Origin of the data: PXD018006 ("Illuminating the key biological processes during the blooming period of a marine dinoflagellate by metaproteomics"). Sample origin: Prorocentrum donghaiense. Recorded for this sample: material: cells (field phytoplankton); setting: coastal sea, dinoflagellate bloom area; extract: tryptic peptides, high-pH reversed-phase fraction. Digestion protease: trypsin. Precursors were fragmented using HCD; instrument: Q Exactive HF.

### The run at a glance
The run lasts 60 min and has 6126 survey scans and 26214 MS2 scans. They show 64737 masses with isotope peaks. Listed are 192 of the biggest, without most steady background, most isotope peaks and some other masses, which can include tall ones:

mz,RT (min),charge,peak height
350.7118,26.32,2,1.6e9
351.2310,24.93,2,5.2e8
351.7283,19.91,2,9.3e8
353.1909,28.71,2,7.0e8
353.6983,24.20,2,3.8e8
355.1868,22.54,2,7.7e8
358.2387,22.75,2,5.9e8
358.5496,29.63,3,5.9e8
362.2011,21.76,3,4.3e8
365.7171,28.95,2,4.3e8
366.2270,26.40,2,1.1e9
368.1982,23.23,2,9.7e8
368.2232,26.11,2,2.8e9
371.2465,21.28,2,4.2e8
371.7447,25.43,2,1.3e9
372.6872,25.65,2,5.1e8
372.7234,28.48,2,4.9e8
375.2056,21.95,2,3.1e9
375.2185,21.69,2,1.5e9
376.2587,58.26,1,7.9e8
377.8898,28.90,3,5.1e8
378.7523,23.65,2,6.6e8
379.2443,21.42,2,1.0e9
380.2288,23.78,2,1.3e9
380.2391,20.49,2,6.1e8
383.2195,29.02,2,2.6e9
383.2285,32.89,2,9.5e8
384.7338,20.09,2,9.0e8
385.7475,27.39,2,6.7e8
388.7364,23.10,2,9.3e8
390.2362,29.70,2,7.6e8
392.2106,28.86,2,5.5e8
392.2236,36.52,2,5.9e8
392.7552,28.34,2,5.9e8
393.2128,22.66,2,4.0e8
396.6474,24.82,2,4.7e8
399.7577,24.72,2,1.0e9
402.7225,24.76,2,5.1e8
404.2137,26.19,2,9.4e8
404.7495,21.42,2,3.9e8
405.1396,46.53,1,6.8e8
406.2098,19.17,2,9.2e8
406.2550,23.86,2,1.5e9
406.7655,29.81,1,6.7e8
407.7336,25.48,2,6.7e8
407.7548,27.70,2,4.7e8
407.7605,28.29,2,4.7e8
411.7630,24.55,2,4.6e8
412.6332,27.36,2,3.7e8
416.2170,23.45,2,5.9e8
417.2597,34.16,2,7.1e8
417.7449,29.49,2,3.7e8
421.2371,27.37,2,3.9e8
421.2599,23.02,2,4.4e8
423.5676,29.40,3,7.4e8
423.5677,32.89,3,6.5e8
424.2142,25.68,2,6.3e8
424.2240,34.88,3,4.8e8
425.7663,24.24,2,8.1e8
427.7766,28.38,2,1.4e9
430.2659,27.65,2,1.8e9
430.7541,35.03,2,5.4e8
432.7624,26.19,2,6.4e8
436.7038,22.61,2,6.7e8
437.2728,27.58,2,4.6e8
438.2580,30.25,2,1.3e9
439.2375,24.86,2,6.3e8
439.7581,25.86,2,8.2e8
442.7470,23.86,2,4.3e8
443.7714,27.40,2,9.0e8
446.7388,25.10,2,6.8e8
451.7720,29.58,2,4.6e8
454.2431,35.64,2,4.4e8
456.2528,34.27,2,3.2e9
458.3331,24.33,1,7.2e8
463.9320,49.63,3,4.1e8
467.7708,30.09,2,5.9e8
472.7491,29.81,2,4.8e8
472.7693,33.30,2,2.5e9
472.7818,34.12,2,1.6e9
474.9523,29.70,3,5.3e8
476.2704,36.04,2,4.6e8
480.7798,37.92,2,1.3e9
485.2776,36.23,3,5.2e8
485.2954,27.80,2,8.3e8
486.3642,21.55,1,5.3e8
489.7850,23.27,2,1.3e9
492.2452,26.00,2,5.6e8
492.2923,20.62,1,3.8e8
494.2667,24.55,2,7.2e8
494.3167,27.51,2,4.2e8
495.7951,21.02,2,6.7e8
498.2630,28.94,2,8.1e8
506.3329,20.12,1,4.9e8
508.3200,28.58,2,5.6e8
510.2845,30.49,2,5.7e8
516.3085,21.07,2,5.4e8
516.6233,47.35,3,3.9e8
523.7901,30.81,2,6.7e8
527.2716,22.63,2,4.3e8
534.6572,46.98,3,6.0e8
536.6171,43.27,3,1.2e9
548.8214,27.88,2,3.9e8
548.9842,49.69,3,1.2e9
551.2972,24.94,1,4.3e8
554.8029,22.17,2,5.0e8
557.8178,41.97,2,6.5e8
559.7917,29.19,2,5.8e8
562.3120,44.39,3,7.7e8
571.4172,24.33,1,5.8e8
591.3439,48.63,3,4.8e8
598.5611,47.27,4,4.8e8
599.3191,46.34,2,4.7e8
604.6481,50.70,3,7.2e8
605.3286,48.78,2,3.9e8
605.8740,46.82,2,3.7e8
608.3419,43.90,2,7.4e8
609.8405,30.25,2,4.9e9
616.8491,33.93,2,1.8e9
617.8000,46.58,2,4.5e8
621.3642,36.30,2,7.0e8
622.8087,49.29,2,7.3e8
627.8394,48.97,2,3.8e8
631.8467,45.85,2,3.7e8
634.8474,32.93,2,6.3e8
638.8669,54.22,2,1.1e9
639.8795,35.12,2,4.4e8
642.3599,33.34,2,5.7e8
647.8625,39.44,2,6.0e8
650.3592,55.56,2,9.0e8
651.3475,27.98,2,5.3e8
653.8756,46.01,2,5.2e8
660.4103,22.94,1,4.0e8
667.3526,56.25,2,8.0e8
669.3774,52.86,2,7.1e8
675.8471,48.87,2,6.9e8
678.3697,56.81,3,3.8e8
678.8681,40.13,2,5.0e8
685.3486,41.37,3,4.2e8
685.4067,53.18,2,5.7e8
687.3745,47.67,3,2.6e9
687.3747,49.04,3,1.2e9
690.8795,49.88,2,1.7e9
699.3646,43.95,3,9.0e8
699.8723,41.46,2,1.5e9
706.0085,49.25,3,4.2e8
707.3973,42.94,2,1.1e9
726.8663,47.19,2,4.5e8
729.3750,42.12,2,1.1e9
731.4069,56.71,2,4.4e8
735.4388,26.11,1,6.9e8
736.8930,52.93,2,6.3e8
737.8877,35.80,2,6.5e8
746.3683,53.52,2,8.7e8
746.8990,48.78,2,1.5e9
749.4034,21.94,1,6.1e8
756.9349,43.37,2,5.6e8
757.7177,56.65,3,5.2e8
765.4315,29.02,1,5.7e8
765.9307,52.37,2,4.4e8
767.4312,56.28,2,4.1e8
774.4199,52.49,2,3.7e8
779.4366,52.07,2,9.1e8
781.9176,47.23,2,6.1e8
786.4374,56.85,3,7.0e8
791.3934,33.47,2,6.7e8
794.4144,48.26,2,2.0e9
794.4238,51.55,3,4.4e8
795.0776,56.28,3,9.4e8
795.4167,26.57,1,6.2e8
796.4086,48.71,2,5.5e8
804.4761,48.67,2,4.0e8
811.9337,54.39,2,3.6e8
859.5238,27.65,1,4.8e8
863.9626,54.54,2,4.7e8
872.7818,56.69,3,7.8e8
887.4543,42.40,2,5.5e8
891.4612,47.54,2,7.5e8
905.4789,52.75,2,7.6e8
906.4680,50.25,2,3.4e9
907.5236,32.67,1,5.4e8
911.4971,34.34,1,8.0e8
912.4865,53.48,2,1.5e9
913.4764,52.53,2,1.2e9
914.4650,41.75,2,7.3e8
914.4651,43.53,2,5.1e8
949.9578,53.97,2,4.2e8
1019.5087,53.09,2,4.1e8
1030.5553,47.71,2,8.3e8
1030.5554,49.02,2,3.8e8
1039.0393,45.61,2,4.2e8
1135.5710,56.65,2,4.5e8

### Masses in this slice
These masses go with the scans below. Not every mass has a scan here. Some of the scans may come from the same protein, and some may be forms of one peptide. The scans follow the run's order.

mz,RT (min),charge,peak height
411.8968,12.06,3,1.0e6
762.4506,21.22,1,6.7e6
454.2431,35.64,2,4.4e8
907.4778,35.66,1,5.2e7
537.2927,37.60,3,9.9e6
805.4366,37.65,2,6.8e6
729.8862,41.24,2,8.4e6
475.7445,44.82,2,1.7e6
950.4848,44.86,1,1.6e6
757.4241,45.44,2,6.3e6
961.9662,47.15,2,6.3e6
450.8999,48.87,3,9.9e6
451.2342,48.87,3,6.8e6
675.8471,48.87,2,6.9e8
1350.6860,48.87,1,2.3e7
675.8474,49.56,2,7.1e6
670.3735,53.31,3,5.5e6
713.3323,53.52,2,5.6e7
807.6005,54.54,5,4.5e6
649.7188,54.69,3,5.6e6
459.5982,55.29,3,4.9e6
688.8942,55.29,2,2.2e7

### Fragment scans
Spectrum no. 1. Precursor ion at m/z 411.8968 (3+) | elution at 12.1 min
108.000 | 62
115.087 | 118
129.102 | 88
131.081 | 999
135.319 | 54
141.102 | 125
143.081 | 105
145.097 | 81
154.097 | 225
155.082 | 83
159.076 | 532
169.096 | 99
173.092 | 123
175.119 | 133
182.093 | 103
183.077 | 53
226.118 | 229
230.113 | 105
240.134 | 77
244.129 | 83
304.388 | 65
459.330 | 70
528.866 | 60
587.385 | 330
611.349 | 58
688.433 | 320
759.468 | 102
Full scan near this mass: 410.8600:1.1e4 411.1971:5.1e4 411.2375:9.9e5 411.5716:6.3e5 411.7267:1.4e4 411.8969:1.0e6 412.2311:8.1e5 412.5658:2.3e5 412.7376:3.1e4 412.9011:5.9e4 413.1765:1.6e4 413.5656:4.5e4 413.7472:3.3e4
Proposed peptides: no peptide assigned

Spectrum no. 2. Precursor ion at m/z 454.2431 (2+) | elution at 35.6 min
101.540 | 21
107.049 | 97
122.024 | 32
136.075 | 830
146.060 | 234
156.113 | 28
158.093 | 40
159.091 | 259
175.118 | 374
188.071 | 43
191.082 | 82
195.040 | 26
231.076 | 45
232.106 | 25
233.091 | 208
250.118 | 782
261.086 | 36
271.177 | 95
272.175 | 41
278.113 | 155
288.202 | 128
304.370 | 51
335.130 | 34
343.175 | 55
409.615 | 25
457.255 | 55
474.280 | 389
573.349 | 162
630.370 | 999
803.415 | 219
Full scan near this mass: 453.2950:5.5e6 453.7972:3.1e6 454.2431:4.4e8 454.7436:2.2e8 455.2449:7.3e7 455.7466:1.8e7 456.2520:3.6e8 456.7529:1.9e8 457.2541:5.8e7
Proposed peptides: {"NYGVWLR": "99%"}
Assigned peaks:
y1	175.118
y2	288.202
y3	474.280
y4	573.349
y5	630.370
b2	278.113
b3	335.130
y1-NH3	158.093
y2-NH3	271.177
y3-NH3	457.255
b2-NH3	261.086
a2	250.118
int(GVW)	343.175
Y immonium	136.075
W immonium	159.091

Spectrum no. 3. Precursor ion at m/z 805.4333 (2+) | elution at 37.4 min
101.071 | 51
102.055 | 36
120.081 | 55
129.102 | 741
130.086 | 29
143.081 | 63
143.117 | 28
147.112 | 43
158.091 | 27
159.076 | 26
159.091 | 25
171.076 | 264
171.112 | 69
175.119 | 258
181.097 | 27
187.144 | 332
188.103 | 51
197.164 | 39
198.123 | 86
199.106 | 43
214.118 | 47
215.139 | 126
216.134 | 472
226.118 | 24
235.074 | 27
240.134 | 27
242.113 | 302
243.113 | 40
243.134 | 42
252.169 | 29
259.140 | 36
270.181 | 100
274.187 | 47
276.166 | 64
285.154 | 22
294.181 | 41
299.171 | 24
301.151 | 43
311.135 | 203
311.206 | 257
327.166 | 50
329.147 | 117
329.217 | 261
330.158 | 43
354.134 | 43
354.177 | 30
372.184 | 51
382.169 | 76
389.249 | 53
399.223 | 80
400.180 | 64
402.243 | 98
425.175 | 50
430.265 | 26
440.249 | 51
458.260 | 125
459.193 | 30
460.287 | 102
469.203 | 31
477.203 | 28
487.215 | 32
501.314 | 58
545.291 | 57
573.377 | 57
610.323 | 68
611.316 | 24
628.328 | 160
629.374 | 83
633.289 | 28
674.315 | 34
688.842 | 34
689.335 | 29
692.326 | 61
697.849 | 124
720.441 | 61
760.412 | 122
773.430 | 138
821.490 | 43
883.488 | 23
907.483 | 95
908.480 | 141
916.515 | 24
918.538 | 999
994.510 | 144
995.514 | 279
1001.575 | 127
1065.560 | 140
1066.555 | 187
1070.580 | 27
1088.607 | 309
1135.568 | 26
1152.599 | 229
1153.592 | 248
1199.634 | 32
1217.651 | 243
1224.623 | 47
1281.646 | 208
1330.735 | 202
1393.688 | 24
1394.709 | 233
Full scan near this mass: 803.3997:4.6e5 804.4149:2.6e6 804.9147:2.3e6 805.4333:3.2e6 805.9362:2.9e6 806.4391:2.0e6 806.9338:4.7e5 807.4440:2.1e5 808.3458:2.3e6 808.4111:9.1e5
Proposed peptides: {"SKLESM[Oxidation]PTFLALTR": "99%"}
Assigned peaks:
y1	175.119
y2	276.166
y3	389.249
y4	460.287
y6	720.441
y7	821.490
y8	918.538
y10	1152.599
y11	1281.646
b2	216.134
b3	329.217
b4	458.260
b5	545.291
b6	692.326
b11++	611.316
y1-NH3	158.091
y2-NH3	259.140
y7-H2O++	402.243
y9-CH4SO	1001.575
y10-CH4SO	1088.607
y11-CH4SO	1217.651
y12-CH4SO	1330.735
b2-H2O	198.123
b2-NH3	199.106
b3-H2O	311.206
b4-H2O	440.249
b6-CH4SO	628.328
b6-H2O	674.315
a4	430.265
parent-CH4SO++	773.430
int(LESM[Oxidation])	477.203
E immonium	102.055
F immonium	120.081

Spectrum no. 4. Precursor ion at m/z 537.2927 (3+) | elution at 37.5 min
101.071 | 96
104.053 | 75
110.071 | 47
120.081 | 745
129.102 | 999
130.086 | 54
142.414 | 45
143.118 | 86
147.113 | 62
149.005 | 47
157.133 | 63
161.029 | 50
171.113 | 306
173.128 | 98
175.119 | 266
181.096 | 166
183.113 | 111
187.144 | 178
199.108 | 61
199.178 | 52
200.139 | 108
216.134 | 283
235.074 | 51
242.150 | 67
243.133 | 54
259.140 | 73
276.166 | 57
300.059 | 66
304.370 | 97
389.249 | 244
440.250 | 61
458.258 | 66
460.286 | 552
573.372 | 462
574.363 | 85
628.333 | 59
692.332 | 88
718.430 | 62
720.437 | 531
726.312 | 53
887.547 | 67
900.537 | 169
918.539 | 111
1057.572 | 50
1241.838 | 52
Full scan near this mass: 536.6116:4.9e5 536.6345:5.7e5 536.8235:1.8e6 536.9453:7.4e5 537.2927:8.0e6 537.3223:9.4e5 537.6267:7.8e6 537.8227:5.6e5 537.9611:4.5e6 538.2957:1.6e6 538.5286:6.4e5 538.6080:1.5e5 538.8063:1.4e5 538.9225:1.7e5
The same neutral mass as scan 3, at another charge and at about the same time. The peaks in common include that scan's b4, b6, y1, y2, y3, y4, y6 and y8.
Proposed peptides: {"SKLESM[Oxidation]PTFLALTR": "99%"}
Assigned peaks:
y1	175.119
y2	276.166
y3	389.249
y4	460.286
y5	573.372
y6	720.437
y8	918.539
b2	216.134
b4	458.258
b6	692.332
y2-NH3	259.140
y8-H2O	900.537
b2-NH3	199.108
b4-H2O	440.250
b6-CH4SO	628.333
int(SM[Oxidation])	235.074
int(LE)	243.133
M immonium	104.053
F immonium	120.081

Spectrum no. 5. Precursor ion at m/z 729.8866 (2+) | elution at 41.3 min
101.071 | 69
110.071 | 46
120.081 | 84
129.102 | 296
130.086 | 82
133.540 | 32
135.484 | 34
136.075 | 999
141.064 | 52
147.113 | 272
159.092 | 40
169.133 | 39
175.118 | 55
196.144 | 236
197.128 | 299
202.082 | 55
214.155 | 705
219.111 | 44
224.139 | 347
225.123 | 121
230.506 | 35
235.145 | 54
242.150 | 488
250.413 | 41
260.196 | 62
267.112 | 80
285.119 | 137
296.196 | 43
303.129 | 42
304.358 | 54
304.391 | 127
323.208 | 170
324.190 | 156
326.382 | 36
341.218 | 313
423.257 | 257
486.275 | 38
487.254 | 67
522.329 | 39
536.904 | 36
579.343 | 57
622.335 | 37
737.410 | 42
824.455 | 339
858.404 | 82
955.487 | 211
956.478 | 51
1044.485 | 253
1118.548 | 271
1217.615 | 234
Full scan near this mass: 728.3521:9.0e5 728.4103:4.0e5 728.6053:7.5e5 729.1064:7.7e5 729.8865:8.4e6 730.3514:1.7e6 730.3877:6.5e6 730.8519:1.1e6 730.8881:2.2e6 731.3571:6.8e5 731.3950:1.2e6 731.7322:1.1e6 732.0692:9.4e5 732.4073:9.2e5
Proposed peptides: {"QLVYMSSAGVYLK": "99%"}
Assigned peaks:
y1	147.113
y2	260.196
y3	423.257
y4	522.329
y5	579.343
y7	737.410
y8	824.455
y9	955.487
y10	1118.548
y11	1217.615
b2	242.150
b3	341.218
y1-H2O	129.102
y1-NH3	130.086
b2-H2O	224.139
b2-NH3	225.123
b3-H2O	323.208
b3-NH3	324.190
b4-H2O	486.275
b4-NH3	487.254
a1	101.071
a2	214.155
int(SSAG)	303.129
Y immonium	136.075

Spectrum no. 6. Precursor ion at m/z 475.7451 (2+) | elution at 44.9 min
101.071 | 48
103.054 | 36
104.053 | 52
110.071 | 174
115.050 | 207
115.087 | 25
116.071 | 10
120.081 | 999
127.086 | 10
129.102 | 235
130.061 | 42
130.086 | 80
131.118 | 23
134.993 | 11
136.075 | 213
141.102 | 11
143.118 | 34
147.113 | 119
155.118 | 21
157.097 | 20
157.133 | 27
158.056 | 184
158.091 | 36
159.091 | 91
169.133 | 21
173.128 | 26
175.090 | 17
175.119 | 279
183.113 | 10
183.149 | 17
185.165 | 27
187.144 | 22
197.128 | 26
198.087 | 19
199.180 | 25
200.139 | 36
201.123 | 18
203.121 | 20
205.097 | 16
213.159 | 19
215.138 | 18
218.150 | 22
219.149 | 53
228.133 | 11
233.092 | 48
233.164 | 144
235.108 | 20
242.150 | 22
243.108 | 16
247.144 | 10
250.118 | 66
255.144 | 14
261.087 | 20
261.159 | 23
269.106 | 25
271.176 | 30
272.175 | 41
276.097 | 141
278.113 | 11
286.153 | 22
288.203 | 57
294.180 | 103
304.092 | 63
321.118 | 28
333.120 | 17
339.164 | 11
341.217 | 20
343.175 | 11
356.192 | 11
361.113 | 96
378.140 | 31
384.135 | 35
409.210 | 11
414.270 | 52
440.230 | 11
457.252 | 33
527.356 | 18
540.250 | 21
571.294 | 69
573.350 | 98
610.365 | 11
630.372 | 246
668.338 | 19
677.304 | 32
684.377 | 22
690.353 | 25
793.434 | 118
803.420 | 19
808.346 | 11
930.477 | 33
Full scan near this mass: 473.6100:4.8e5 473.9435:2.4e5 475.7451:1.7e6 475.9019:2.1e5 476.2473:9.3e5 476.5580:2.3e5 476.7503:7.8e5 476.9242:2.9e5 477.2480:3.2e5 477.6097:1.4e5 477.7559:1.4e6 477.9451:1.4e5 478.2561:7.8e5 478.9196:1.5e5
Against scan 2, the neutral mass is about 43.00 Da heavier. The peaks in common include that scan's y1, y2, y4 and y5. Moved by the same mass: that scan's b2 to 321.118, b3 to 378.140.
Proposed peptides: {"[Carbamyl]-NYGVWLR": "85%"}
Assigned peaks:
y1	175.119
y2	288.203
y4	573.350
y5	630.372
y6	793.434
b1	158.056
b2	321.118
b3	378.140
y1-NH3	158.091
y2-NH3	271.176
y3-NH3	457.252
b2-NH3	304.092
b3-NH3	361.113
a1	130.061
int(GVW)	343.175
Y immonium	136.075
W immonium	159.091

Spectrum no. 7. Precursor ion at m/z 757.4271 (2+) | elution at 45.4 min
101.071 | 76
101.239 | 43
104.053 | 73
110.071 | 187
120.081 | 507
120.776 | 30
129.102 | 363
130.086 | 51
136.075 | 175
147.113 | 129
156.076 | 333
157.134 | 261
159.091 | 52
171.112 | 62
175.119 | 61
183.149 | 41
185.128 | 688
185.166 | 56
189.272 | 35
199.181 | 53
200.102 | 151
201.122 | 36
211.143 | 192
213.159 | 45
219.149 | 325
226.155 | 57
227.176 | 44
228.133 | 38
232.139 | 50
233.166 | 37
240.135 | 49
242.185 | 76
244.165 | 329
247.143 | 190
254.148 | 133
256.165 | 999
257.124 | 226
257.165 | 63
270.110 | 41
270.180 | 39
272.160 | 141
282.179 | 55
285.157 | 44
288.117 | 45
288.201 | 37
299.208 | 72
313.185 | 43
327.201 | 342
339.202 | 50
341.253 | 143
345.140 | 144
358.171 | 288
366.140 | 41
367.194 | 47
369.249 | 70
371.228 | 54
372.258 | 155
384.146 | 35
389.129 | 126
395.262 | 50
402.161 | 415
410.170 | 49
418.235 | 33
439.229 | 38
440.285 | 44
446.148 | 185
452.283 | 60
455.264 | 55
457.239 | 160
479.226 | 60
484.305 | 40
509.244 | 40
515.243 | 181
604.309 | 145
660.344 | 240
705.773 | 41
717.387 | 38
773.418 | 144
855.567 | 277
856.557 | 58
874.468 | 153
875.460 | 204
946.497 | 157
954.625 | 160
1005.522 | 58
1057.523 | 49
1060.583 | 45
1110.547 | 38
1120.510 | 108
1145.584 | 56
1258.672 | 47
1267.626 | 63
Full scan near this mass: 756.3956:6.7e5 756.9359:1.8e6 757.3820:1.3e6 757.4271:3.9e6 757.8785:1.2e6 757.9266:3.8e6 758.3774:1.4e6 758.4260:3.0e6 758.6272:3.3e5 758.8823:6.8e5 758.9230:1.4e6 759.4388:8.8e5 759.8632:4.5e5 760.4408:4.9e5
Proposed peptides: {"LAALAQAGTIFVTTH": "55%", "IAALAQAGTIFVTTH": "40%"}
I/L variants: identical fragment masses.
Assigned peaks (first sequence):
y1	156.076
y2	257.124
y3	358.171
y4	457.239
y5	604.309
y6	717.387
y8	875.460
y9	946.497
y11	1145.584
y12	1258.672
b2	185.128
b3	256.165
b4	369.249
b5	440.285
y4-H2O	439.229
y10-NH3	1057.523
a2	157.134
a4	341.253
int(GTI-H2O)	254.148
int(GTI)	272.160
int(LAQ)	313.185
int(AALA)	327.201
Q immonium	101.071
H immonium	110.071
F immonium	120.081

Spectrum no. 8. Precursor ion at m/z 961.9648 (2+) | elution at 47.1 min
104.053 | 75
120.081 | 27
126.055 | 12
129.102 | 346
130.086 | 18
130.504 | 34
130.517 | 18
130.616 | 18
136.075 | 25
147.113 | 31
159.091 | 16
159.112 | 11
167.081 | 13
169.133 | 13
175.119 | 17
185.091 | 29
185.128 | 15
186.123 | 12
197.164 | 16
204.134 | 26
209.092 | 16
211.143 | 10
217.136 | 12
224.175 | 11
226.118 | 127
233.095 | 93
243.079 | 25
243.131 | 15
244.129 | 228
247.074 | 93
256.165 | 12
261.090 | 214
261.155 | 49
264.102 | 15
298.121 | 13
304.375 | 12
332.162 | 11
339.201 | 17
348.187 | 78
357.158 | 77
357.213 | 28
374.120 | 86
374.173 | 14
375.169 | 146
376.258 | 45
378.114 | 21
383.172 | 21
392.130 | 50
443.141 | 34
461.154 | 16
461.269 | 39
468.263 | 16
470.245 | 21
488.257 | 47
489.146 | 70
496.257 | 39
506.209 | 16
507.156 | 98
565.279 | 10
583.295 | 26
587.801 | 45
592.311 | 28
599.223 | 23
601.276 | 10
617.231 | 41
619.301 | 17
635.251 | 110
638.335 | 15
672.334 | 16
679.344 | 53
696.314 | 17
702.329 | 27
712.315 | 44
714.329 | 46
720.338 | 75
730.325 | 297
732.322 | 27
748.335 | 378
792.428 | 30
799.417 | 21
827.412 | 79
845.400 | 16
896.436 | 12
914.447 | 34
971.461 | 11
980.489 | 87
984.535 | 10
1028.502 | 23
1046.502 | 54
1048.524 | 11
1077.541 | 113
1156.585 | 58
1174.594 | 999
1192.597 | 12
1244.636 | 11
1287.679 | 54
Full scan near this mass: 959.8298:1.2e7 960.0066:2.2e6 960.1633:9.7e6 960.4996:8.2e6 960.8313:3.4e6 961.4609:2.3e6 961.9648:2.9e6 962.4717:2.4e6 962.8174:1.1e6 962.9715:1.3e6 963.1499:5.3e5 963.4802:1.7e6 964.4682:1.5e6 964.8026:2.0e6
Proposed peptides: {"EMMDKMPPGLLSMLSGGK as its M+1 isotope": "99%"}
Assigned peaks:
y1	147.113
y2	204.134
y3	261.155
y4	348.187
y5	461.269
y6	592.311
y7	679.344
y8	792.428
y13	1287.679
b2	261.090
b3	392.130
b4	507.156
b5	635.251
y1-H2O	129.102
y1-NH3	130.086
y2-H2O	186.123
y3-NH3	244.129
b2-H2O	243.079
b3-H2O	374.120
b4-H2O	489.146
a2	233.095
int(LSM)	332.162
int(MDK)	375.169
int(MMD)	378.114
int(MPPG)	383.172
int(MMDK)	506.209
M immonium	104.053

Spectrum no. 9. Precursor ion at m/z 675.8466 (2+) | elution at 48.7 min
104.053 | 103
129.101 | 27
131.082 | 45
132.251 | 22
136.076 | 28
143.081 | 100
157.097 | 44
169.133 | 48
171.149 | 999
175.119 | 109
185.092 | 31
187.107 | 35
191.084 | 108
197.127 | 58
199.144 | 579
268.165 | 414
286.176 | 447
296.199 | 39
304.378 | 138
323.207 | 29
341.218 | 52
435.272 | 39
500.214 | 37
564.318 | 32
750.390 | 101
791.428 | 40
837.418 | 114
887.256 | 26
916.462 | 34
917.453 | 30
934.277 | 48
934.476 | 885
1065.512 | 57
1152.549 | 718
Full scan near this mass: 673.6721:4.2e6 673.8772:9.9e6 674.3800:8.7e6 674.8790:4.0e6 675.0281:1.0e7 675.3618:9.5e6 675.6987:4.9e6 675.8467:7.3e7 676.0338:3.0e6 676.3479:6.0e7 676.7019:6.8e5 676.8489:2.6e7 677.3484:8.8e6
Proposed peptides: {"VVSMPSWELFR": "99%"}
Assigned peaks:
y1	175.119
y3	435.272
y4	564.318
y5	750.390
y6	837.418
y7	934.476
y8	1065.512
y9	1152.549
b2	199.144
b3	286.176
y7-H2O	916.462
y7-NH3	917.453
b3-H2O	268.165
a2	171.149
int(PS-CO)	157.097
int(PS)	185.092
int(VS)	187.107
int(PSWE)	500.214
M immonium	104.053

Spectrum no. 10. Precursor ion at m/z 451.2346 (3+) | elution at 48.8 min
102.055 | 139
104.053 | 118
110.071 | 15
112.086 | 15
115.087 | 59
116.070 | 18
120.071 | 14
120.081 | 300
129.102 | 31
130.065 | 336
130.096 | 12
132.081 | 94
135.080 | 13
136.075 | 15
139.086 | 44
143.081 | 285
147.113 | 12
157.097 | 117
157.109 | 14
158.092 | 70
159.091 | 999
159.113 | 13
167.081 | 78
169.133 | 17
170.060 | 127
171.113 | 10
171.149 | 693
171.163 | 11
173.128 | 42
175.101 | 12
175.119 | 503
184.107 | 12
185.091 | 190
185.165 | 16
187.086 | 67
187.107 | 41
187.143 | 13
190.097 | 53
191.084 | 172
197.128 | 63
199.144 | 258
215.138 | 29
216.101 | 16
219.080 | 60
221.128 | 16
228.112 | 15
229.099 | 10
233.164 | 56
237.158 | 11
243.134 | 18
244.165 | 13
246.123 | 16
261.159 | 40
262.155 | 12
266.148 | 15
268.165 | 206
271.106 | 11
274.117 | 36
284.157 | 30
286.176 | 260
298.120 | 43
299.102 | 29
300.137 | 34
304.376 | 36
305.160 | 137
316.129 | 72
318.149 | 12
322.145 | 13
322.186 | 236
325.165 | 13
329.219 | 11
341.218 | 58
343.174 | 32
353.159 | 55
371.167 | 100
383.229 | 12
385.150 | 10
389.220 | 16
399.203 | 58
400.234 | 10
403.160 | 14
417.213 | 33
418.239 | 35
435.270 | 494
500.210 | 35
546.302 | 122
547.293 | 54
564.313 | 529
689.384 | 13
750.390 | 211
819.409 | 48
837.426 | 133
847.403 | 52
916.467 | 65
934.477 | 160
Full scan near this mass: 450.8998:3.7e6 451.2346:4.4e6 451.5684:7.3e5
Proposed peptides: {"VVSMPSWELFR as its M+1 isotope": "99%"}
Assigned peaks:
y1	175.119
y2	322.186
y3	435.270
y4	564.313
y5	750.390
y6	837.426
y7	934.477
b2	199.144
b3	286.176
b4	417.213
y1-H2O	157.109
y1-NH3	158.092
y2-NH3	305.160
y4-H2O	546.302
y6-H2O	819.409
y7-H2O	916.467
b3-H2O	268.165
b4-H2O	399.203
a2	171.149
a4	389.220
int(PS-CO)	157.097
int(VS-CO)	159.113
int(PS-H2O)	167.081
int(PS)	185.091
int(VS)	187.107
int(SM-CO)	191.084
int(EL-CO)	215.138
int(SM)	219.080
int(MP)	229.099
int(LF-CO)	233.164
int(EL)	243.134
int(SW-CO)	246.123
int(LF)	261.159
int(SW)	274.117
int(WE-H2O)	298.120
int(VSM-H2O)	300.137
int(WE)	316.129
int(VSM)	318.149
int(SWE-H2O)	385.150
int(SWE)	403.160
int(PSWE)	500.210
E immonium	102.055
M immonium	104.053
R-NH3 immonium	112.086
F immonium	120.081
W immonium	159.091

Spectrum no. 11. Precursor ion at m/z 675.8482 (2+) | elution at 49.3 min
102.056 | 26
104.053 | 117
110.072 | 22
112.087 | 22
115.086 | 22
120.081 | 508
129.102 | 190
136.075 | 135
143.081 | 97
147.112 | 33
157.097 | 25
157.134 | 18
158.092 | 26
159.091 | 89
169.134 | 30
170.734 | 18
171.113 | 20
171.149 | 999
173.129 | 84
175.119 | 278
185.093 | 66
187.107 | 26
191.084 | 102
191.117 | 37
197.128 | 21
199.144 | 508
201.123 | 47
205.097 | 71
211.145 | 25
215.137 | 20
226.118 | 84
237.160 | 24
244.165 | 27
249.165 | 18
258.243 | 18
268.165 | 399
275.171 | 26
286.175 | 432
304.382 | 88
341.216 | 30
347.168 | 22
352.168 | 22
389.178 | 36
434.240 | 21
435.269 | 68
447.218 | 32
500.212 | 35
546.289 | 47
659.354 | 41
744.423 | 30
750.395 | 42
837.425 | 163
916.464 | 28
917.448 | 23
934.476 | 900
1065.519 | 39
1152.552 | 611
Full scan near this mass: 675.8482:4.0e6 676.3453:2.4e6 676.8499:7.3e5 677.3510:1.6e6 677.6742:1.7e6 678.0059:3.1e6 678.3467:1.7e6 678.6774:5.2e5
Same precursor as scan 9. The peaks in common include scan 9's b3, y1, y3, y5, y6, y7, y8 and y9.
Proposed peptides: {"VVSMPSWELFR": "99%"}
Assigned peaks:
y1	175.119
y3	435.269
y5	750.395
y6	837.425
y7	934.476
y8	1065.519
y9	1152.552
b2	199.144
b3	286.175
y1-NH3	158.092
y7-H2O	916.464
y7-NH3	917.448
b3-H2O	268.165
a2	171.149
int(PS-CO)	157.097
int(PS)	185.093
int(VS)	187.107
int(PSWE)	500.212
E immonium	102.056
M immonium	104.053
R-NH3 immonium	112.087
F immonium	120.081
W immonium	159.091

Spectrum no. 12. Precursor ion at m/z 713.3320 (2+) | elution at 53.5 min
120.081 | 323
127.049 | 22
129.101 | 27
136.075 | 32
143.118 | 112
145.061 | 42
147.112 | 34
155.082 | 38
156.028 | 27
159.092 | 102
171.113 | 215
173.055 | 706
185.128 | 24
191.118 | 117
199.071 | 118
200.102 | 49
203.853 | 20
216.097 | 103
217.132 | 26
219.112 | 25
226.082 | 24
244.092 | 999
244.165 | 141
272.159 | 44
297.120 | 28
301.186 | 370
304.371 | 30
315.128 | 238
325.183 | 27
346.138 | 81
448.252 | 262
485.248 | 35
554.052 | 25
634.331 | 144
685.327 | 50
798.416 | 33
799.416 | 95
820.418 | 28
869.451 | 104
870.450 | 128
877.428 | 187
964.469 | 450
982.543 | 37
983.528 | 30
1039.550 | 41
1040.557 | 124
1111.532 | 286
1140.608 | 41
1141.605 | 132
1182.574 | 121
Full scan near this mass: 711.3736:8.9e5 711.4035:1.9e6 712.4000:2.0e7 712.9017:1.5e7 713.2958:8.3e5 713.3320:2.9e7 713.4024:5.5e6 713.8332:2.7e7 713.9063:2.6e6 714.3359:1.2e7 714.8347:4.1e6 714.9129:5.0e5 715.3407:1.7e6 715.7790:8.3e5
Proposed peptides: {"DGAAFSGWWFGPK": "99%"}
Assigned peaks:
y1	147.112
y2	244.165
y3	301.186
y4	448.252
y5	634.331
y6	820.418
y7	877.428
y8	964.469
y9	1111.532
y10	1182.574
b2	173.055
b3	244.092
b4	315.128
y1-H2O	129.101
b3-H2O	226.082
b4-H2O	297.120
a2	145.061
a3	216.097
int(GP)	155.082
int(AF-CO)	191.118
int(GAA)	200.102
int(AF)	219.112
F immonium	120.081
W immonium	159.092

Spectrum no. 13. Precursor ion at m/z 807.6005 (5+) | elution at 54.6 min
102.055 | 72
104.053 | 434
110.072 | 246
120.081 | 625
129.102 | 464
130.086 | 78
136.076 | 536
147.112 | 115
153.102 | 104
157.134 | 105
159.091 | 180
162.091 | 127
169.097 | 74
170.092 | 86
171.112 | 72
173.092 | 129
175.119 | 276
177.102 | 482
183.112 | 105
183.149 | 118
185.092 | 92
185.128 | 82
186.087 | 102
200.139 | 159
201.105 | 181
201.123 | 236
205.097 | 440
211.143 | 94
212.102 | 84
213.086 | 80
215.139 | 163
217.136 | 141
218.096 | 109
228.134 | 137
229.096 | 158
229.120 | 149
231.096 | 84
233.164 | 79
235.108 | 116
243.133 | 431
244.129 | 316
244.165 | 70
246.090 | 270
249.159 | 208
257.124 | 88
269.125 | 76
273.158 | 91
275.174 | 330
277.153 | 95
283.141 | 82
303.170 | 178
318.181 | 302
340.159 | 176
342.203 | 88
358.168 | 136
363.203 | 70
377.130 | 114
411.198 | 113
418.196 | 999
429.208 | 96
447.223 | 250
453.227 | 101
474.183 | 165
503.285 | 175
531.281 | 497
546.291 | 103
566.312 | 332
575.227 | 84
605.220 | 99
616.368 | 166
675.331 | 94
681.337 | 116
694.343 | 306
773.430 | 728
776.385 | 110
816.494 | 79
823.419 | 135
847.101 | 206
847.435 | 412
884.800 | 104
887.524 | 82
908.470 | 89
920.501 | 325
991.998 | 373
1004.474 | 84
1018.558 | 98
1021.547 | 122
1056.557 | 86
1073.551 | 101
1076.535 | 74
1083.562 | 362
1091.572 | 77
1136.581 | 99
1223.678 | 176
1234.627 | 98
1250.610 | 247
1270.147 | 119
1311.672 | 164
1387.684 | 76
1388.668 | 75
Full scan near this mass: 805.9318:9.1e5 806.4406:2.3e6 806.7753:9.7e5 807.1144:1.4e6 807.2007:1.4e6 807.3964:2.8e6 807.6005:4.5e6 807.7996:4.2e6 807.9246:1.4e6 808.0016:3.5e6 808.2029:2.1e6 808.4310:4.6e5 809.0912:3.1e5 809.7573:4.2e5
Proposed peptides: {"GFLEVETPMMNMIAGGATAKPFITHHNDLNLDLFMR as its M+2 isotope": "95%"}
Assigned peaks:
y1	175.119
y3	453.227
y4	566.312
y5	681.337
y7	908.470
y8	1021.547
y9	1136.581
y10	1250.610
y11	1387.684
y11++	694.343
y16++	991.998
y18++	1091.572
y22++	1234.627
y22+++	823.419
y23++	1270.147
y23+++	847.101
y24+++	884.800
b2	205.097
b3	318.181
b4	447.223
b5	546.291
b6	675.331
b7	776.385
b9	1004.474
b4-H2O	429.208
a2	177.102
int(AGG)	186.087
int(ATA)	244.129
int(AGGA)	257.124
int(LEV)	342.203
int(MMN)	377.130
int(PMMN)	474.183
int(PMMNM)	605.220
E immonium	102.055
M immonium	104.053
H immonium	110.072
F immonium	120.081
y23+++ isotope	847.435

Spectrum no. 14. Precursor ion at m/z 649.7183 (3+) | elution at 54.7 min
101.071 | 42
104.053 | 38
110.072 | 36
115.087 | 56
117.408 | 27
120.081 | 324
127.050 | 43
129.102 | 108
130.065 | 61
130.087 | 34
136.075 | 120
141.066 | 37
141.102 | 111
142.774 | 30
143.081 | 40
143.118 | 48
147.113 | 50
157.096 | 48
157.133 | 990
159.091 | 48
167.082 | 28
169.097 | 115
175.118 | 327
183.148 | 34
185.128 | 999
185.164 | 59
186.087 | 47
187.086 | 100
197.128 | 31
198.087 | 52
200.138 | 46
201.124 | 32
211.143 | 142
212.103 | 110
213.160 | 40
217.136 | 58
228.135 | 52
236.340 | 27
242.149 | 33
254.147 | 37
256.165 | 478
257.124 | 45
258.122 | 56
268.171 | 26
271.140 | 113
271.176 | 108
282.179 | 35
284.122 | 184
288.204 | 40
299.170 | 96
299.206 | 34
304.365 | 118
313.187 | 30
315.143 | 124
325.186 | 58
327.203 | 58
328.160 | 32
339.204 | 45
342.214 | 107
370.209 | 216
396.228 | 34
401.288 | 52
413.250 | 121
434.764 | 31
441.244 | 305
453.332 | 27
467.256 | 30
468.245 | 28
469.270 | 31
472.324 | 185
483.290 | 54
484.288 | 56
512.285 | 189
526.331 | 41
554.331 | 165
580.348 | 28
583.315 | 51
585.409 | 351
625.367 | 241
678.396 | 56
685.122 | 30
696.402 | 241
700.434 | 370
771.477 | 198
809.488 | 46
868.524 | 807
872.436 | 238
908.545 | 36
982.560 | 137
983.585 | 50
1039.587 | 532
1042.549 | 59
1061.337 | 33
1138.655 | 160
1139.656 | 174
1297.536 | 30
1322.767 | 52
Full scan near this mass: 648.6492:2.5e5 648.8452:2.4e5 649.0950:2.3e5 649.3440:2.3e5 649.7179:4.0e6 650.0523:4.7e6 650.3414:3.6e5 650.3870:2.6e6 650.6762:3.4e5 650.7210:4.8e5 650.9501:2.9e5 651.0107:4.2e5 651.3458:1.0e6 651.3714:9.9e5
Proposed peptides: {"ALAAGGLAAIVGNPADLALIR": "99%"}
Assigned peaks:
y1	175.118
y2	288.204
y3	401.288
y4	472.324
y5	585.409
y6	700.434
y7	771.477
y8	868.524
y8++	434.764
y9	982.560
y10	1039.587
y11	1138.655
y13	1322.767
b2	185.128
b3	256.165
b4	327.203
b6	441.244
b7	554.331
b8	625.367
b9	696.402
b10	809.488
b11	908.545
y2-NH3	271.176
b9-H2O	678.396
a2	157.133
a4	299.206
a6	413.250
a7	526.331
int(AA-CO)	115.087
int(VG-CO)	129.102
int(PA-CO)	141.102
int(AA)	143.081
int(VG)	157.096
int(PA)	169.097
int(IV-CO)	185.164
int(AGG)	186.087
int(NP)	212.103
int(IV)	213.160
int(GGL)	228.135
int(GLA)	242.149
int(AAGG)	257.124
int(VGN)	271.140
int(PAD)	284.122
int(AGGL)	299.170
int(LAAG)	313.187
int(PADLA)	468.245
y11 isotope	1139.656

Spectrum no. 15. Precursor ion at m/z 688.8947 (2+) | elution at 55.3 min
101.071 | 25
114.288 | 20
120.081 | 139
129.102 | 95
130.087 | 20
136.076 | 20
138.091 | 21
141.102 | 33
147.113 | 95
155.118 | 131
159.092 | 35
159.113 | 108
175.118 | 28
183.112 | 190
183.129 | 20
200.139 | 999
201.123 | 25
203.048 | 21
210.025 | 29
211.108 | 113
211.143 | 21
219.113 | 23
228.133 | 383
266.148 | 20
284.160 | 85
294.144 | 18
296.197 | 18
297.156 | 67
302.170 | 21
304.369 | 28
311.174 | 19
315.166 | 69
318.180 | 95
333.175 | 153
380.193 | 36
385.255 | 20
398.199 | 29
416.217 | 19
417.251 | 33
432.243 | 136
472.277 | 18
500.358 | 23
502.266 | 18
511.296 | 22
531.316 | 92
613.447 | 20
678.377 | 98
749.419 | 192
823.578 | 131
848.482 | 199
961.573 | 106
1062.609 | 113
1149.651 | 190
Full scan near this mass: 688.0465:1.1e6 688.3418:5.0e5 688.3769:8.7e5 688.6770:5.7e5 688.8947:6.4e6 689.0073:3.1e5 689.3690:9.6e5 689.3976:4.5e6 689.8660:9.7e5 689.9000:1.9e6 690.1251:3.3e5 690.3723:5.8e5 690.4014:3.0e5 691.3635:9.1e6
Proposed peptides: {"NLSTLVAFVVGEK": "99%"}
Assigned peaks:
y1	147.113
y3	333.175
y4	432.243
y5	531.316
y6	678.377
y7	749.419
y8	848.482
y9	961.573
y10	1062.609
y11	1149.651
b2	228.133
b3	315.166
b4	416.217
y1-H2O	129.102
y1-NH3	130.087
y9-H2O++	472.277
b2-NH3	211.108
b3-H2O	297.156
b4-H2O	398.199
b5-H2O	511.296
a2	200.139
int(LS-H2O)	183.112
int(LS)	201.123
int(AF)	219.113
int(LST-H2O)	284.160
int(LST)	302.170
int(VAF)	318.180
int(VAFV)	417.251
F immonium	120.081

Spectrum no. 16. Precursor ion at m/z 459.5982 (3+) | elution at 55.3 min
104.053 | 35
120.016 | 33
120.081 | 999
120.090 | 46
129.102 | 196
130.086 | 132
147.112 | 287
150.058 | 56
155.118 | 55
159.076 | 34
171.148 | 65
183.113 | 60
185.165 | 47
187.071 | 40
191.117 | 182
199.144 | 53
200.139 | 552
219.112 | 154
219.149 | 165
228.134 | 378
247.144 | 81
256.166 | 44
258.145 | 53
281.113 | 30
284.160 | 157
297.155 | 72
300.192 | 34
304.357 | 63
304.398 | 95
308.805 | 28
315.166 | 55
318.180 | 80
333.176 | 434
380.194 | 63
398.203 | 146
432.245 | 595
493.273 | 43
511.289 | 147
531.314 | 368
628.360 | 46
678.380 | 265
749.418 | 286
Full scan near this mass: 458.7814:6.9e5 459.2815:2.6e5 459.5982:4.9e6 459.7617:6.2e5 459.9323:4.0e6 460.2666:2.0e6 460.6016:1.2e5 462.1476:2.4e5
The same neutral mass as scan 15, at another charge and at about the same time. Shared peaks include that scan's b2, b3, y1, y3, y4, y5, y6 and y7.
Proposed peptides: {"NLSTLVAFVVGEK": "99%"}
Assigned peaks:
y1	147.112
y3	333.176
y4	432.245
y5	531.314
y6	678.380
y7	749.418
b2	228.134
b3	315.166
b6	628.360
y1-H2O	129.102
y1-NH3	130.086
y2-H2O	258.145
b3-H2O	297.155
b4-H2O	398.203
b5-H2O	511.289
a2	200.139
int(GE-CO)	159.076
int(VV-CO)	171.148
int(GE)	187.071
int(AF-CO)	191.117
int(VV)	199.144
int(AF)	219.112
int(FV-CO)	219.149
int(FV)	247.144
int(VVG)	256.166
int(VAF)	318.180
F immonium	120.081

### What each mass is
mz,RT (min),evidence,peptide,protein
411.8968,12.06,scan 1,unknown,-
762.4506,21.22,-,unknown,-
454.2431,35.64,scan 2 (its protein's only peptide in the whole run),NYGVWLR,60S ribosomal protein L18a (A0ABN9X3V5) (rests on one peptide)
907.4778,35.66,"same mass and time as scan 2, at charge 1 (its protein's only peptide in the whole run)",NYGVWLR,60S ribosomal protein L18a (A0ABN9X3V5) (rests on one peptide)
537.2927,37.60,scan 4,SKLESM[Oxidation]PTFLALTR,transketolase (A0ABN9RKV8)
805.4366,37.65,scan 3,SKLESM[Oxidation]PTFLALTR,transketolase (A0ABN9RKV8)
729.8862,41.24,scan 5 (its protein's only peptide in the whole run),QLVYMSSAGVYLK,3-beta hydroxysteroid dehydrogenase/isomerase domain-containing protein (A0ABN9PMH0) (rests on one peptide)
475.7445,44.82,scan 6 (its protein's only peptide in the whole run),[Carbamyl]-NYGVWLR,60S ribosomal protein L18a (A0ABN9X3V5) (rests on one peptide)
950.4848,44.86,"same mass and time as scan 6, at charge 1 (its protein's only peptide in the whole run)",[Carbamyl]-NYGVWLR,60S ribosomal protein L18a (A0ABN9X3V5) (rests on one peptide)
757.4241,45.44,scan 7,LAALAQAGTIFVTTH (I or L uncertain),transketolase (A0ABN9RKV8)
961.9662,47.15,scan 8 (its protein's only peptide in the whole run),EMMDKMPPGLLSMLSGGK as its M+1 isotope,Uncharacterized protein (A0ABN9X2Y9) (rests on one peptide)
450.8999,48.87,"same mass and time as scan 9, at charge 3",VVSMPSWELFR,transketolase (A0ABN9RKV8)
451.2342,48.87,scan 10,VVSMPSWELFR as its M+1 isotope,transketolase (A0ABN9RKV8)
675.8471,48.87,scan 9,VVSMPSWELFR,transketolase (A0ABN9RKV8)
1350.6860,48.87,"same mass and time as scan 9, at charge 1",VVSMPSWELFR,transketolase (A0ABN9RKV8)
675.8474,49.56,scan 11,VVSMPSWELFR,transketolase (A0ABN9RKV8)
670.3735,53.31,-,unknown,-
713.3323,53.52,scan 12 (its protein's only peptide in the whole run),DGAAFSGWWFGPK,EF-hand domain-containing protein (A0ABN9UB35) (rests on one peptide)
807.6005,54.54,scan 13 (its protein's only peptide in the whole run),GFLEVETPMMNMIAGGATAKPFITHHNDLNLDLFMR as its M+2 isotope,Lysine--tRNA ligase (A0ABN9Y6C6) (rests on one peptide)
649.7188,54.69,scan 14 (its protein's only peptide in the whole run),ALAAGGLAAIVGNPADLALIR,Uncharacterized protein (A0ABN9XDG9) (rests on one peptide)
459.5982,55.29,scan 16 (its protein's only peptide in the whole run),NLSTLVAFVVGEK,aspartyl aminopeptidase (A0ABN9UTY7) (rests on one peptide)
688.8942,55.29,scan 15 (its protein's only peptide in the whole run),NLSTLVAFVVGEK,aspartyl aminopeptidase (A0ABN9UTY7) (rests on one peptide)

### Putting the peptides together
- Scans 3, 4, 7, 9, 10 and 11: 3 peptides of transketolase (PCOR1329_LOCUS21698, A0ABN9RKV8, Prorocentrum cordatum). These scans cover residues 550-564, 613-626 and 681-691 of its 775 residues.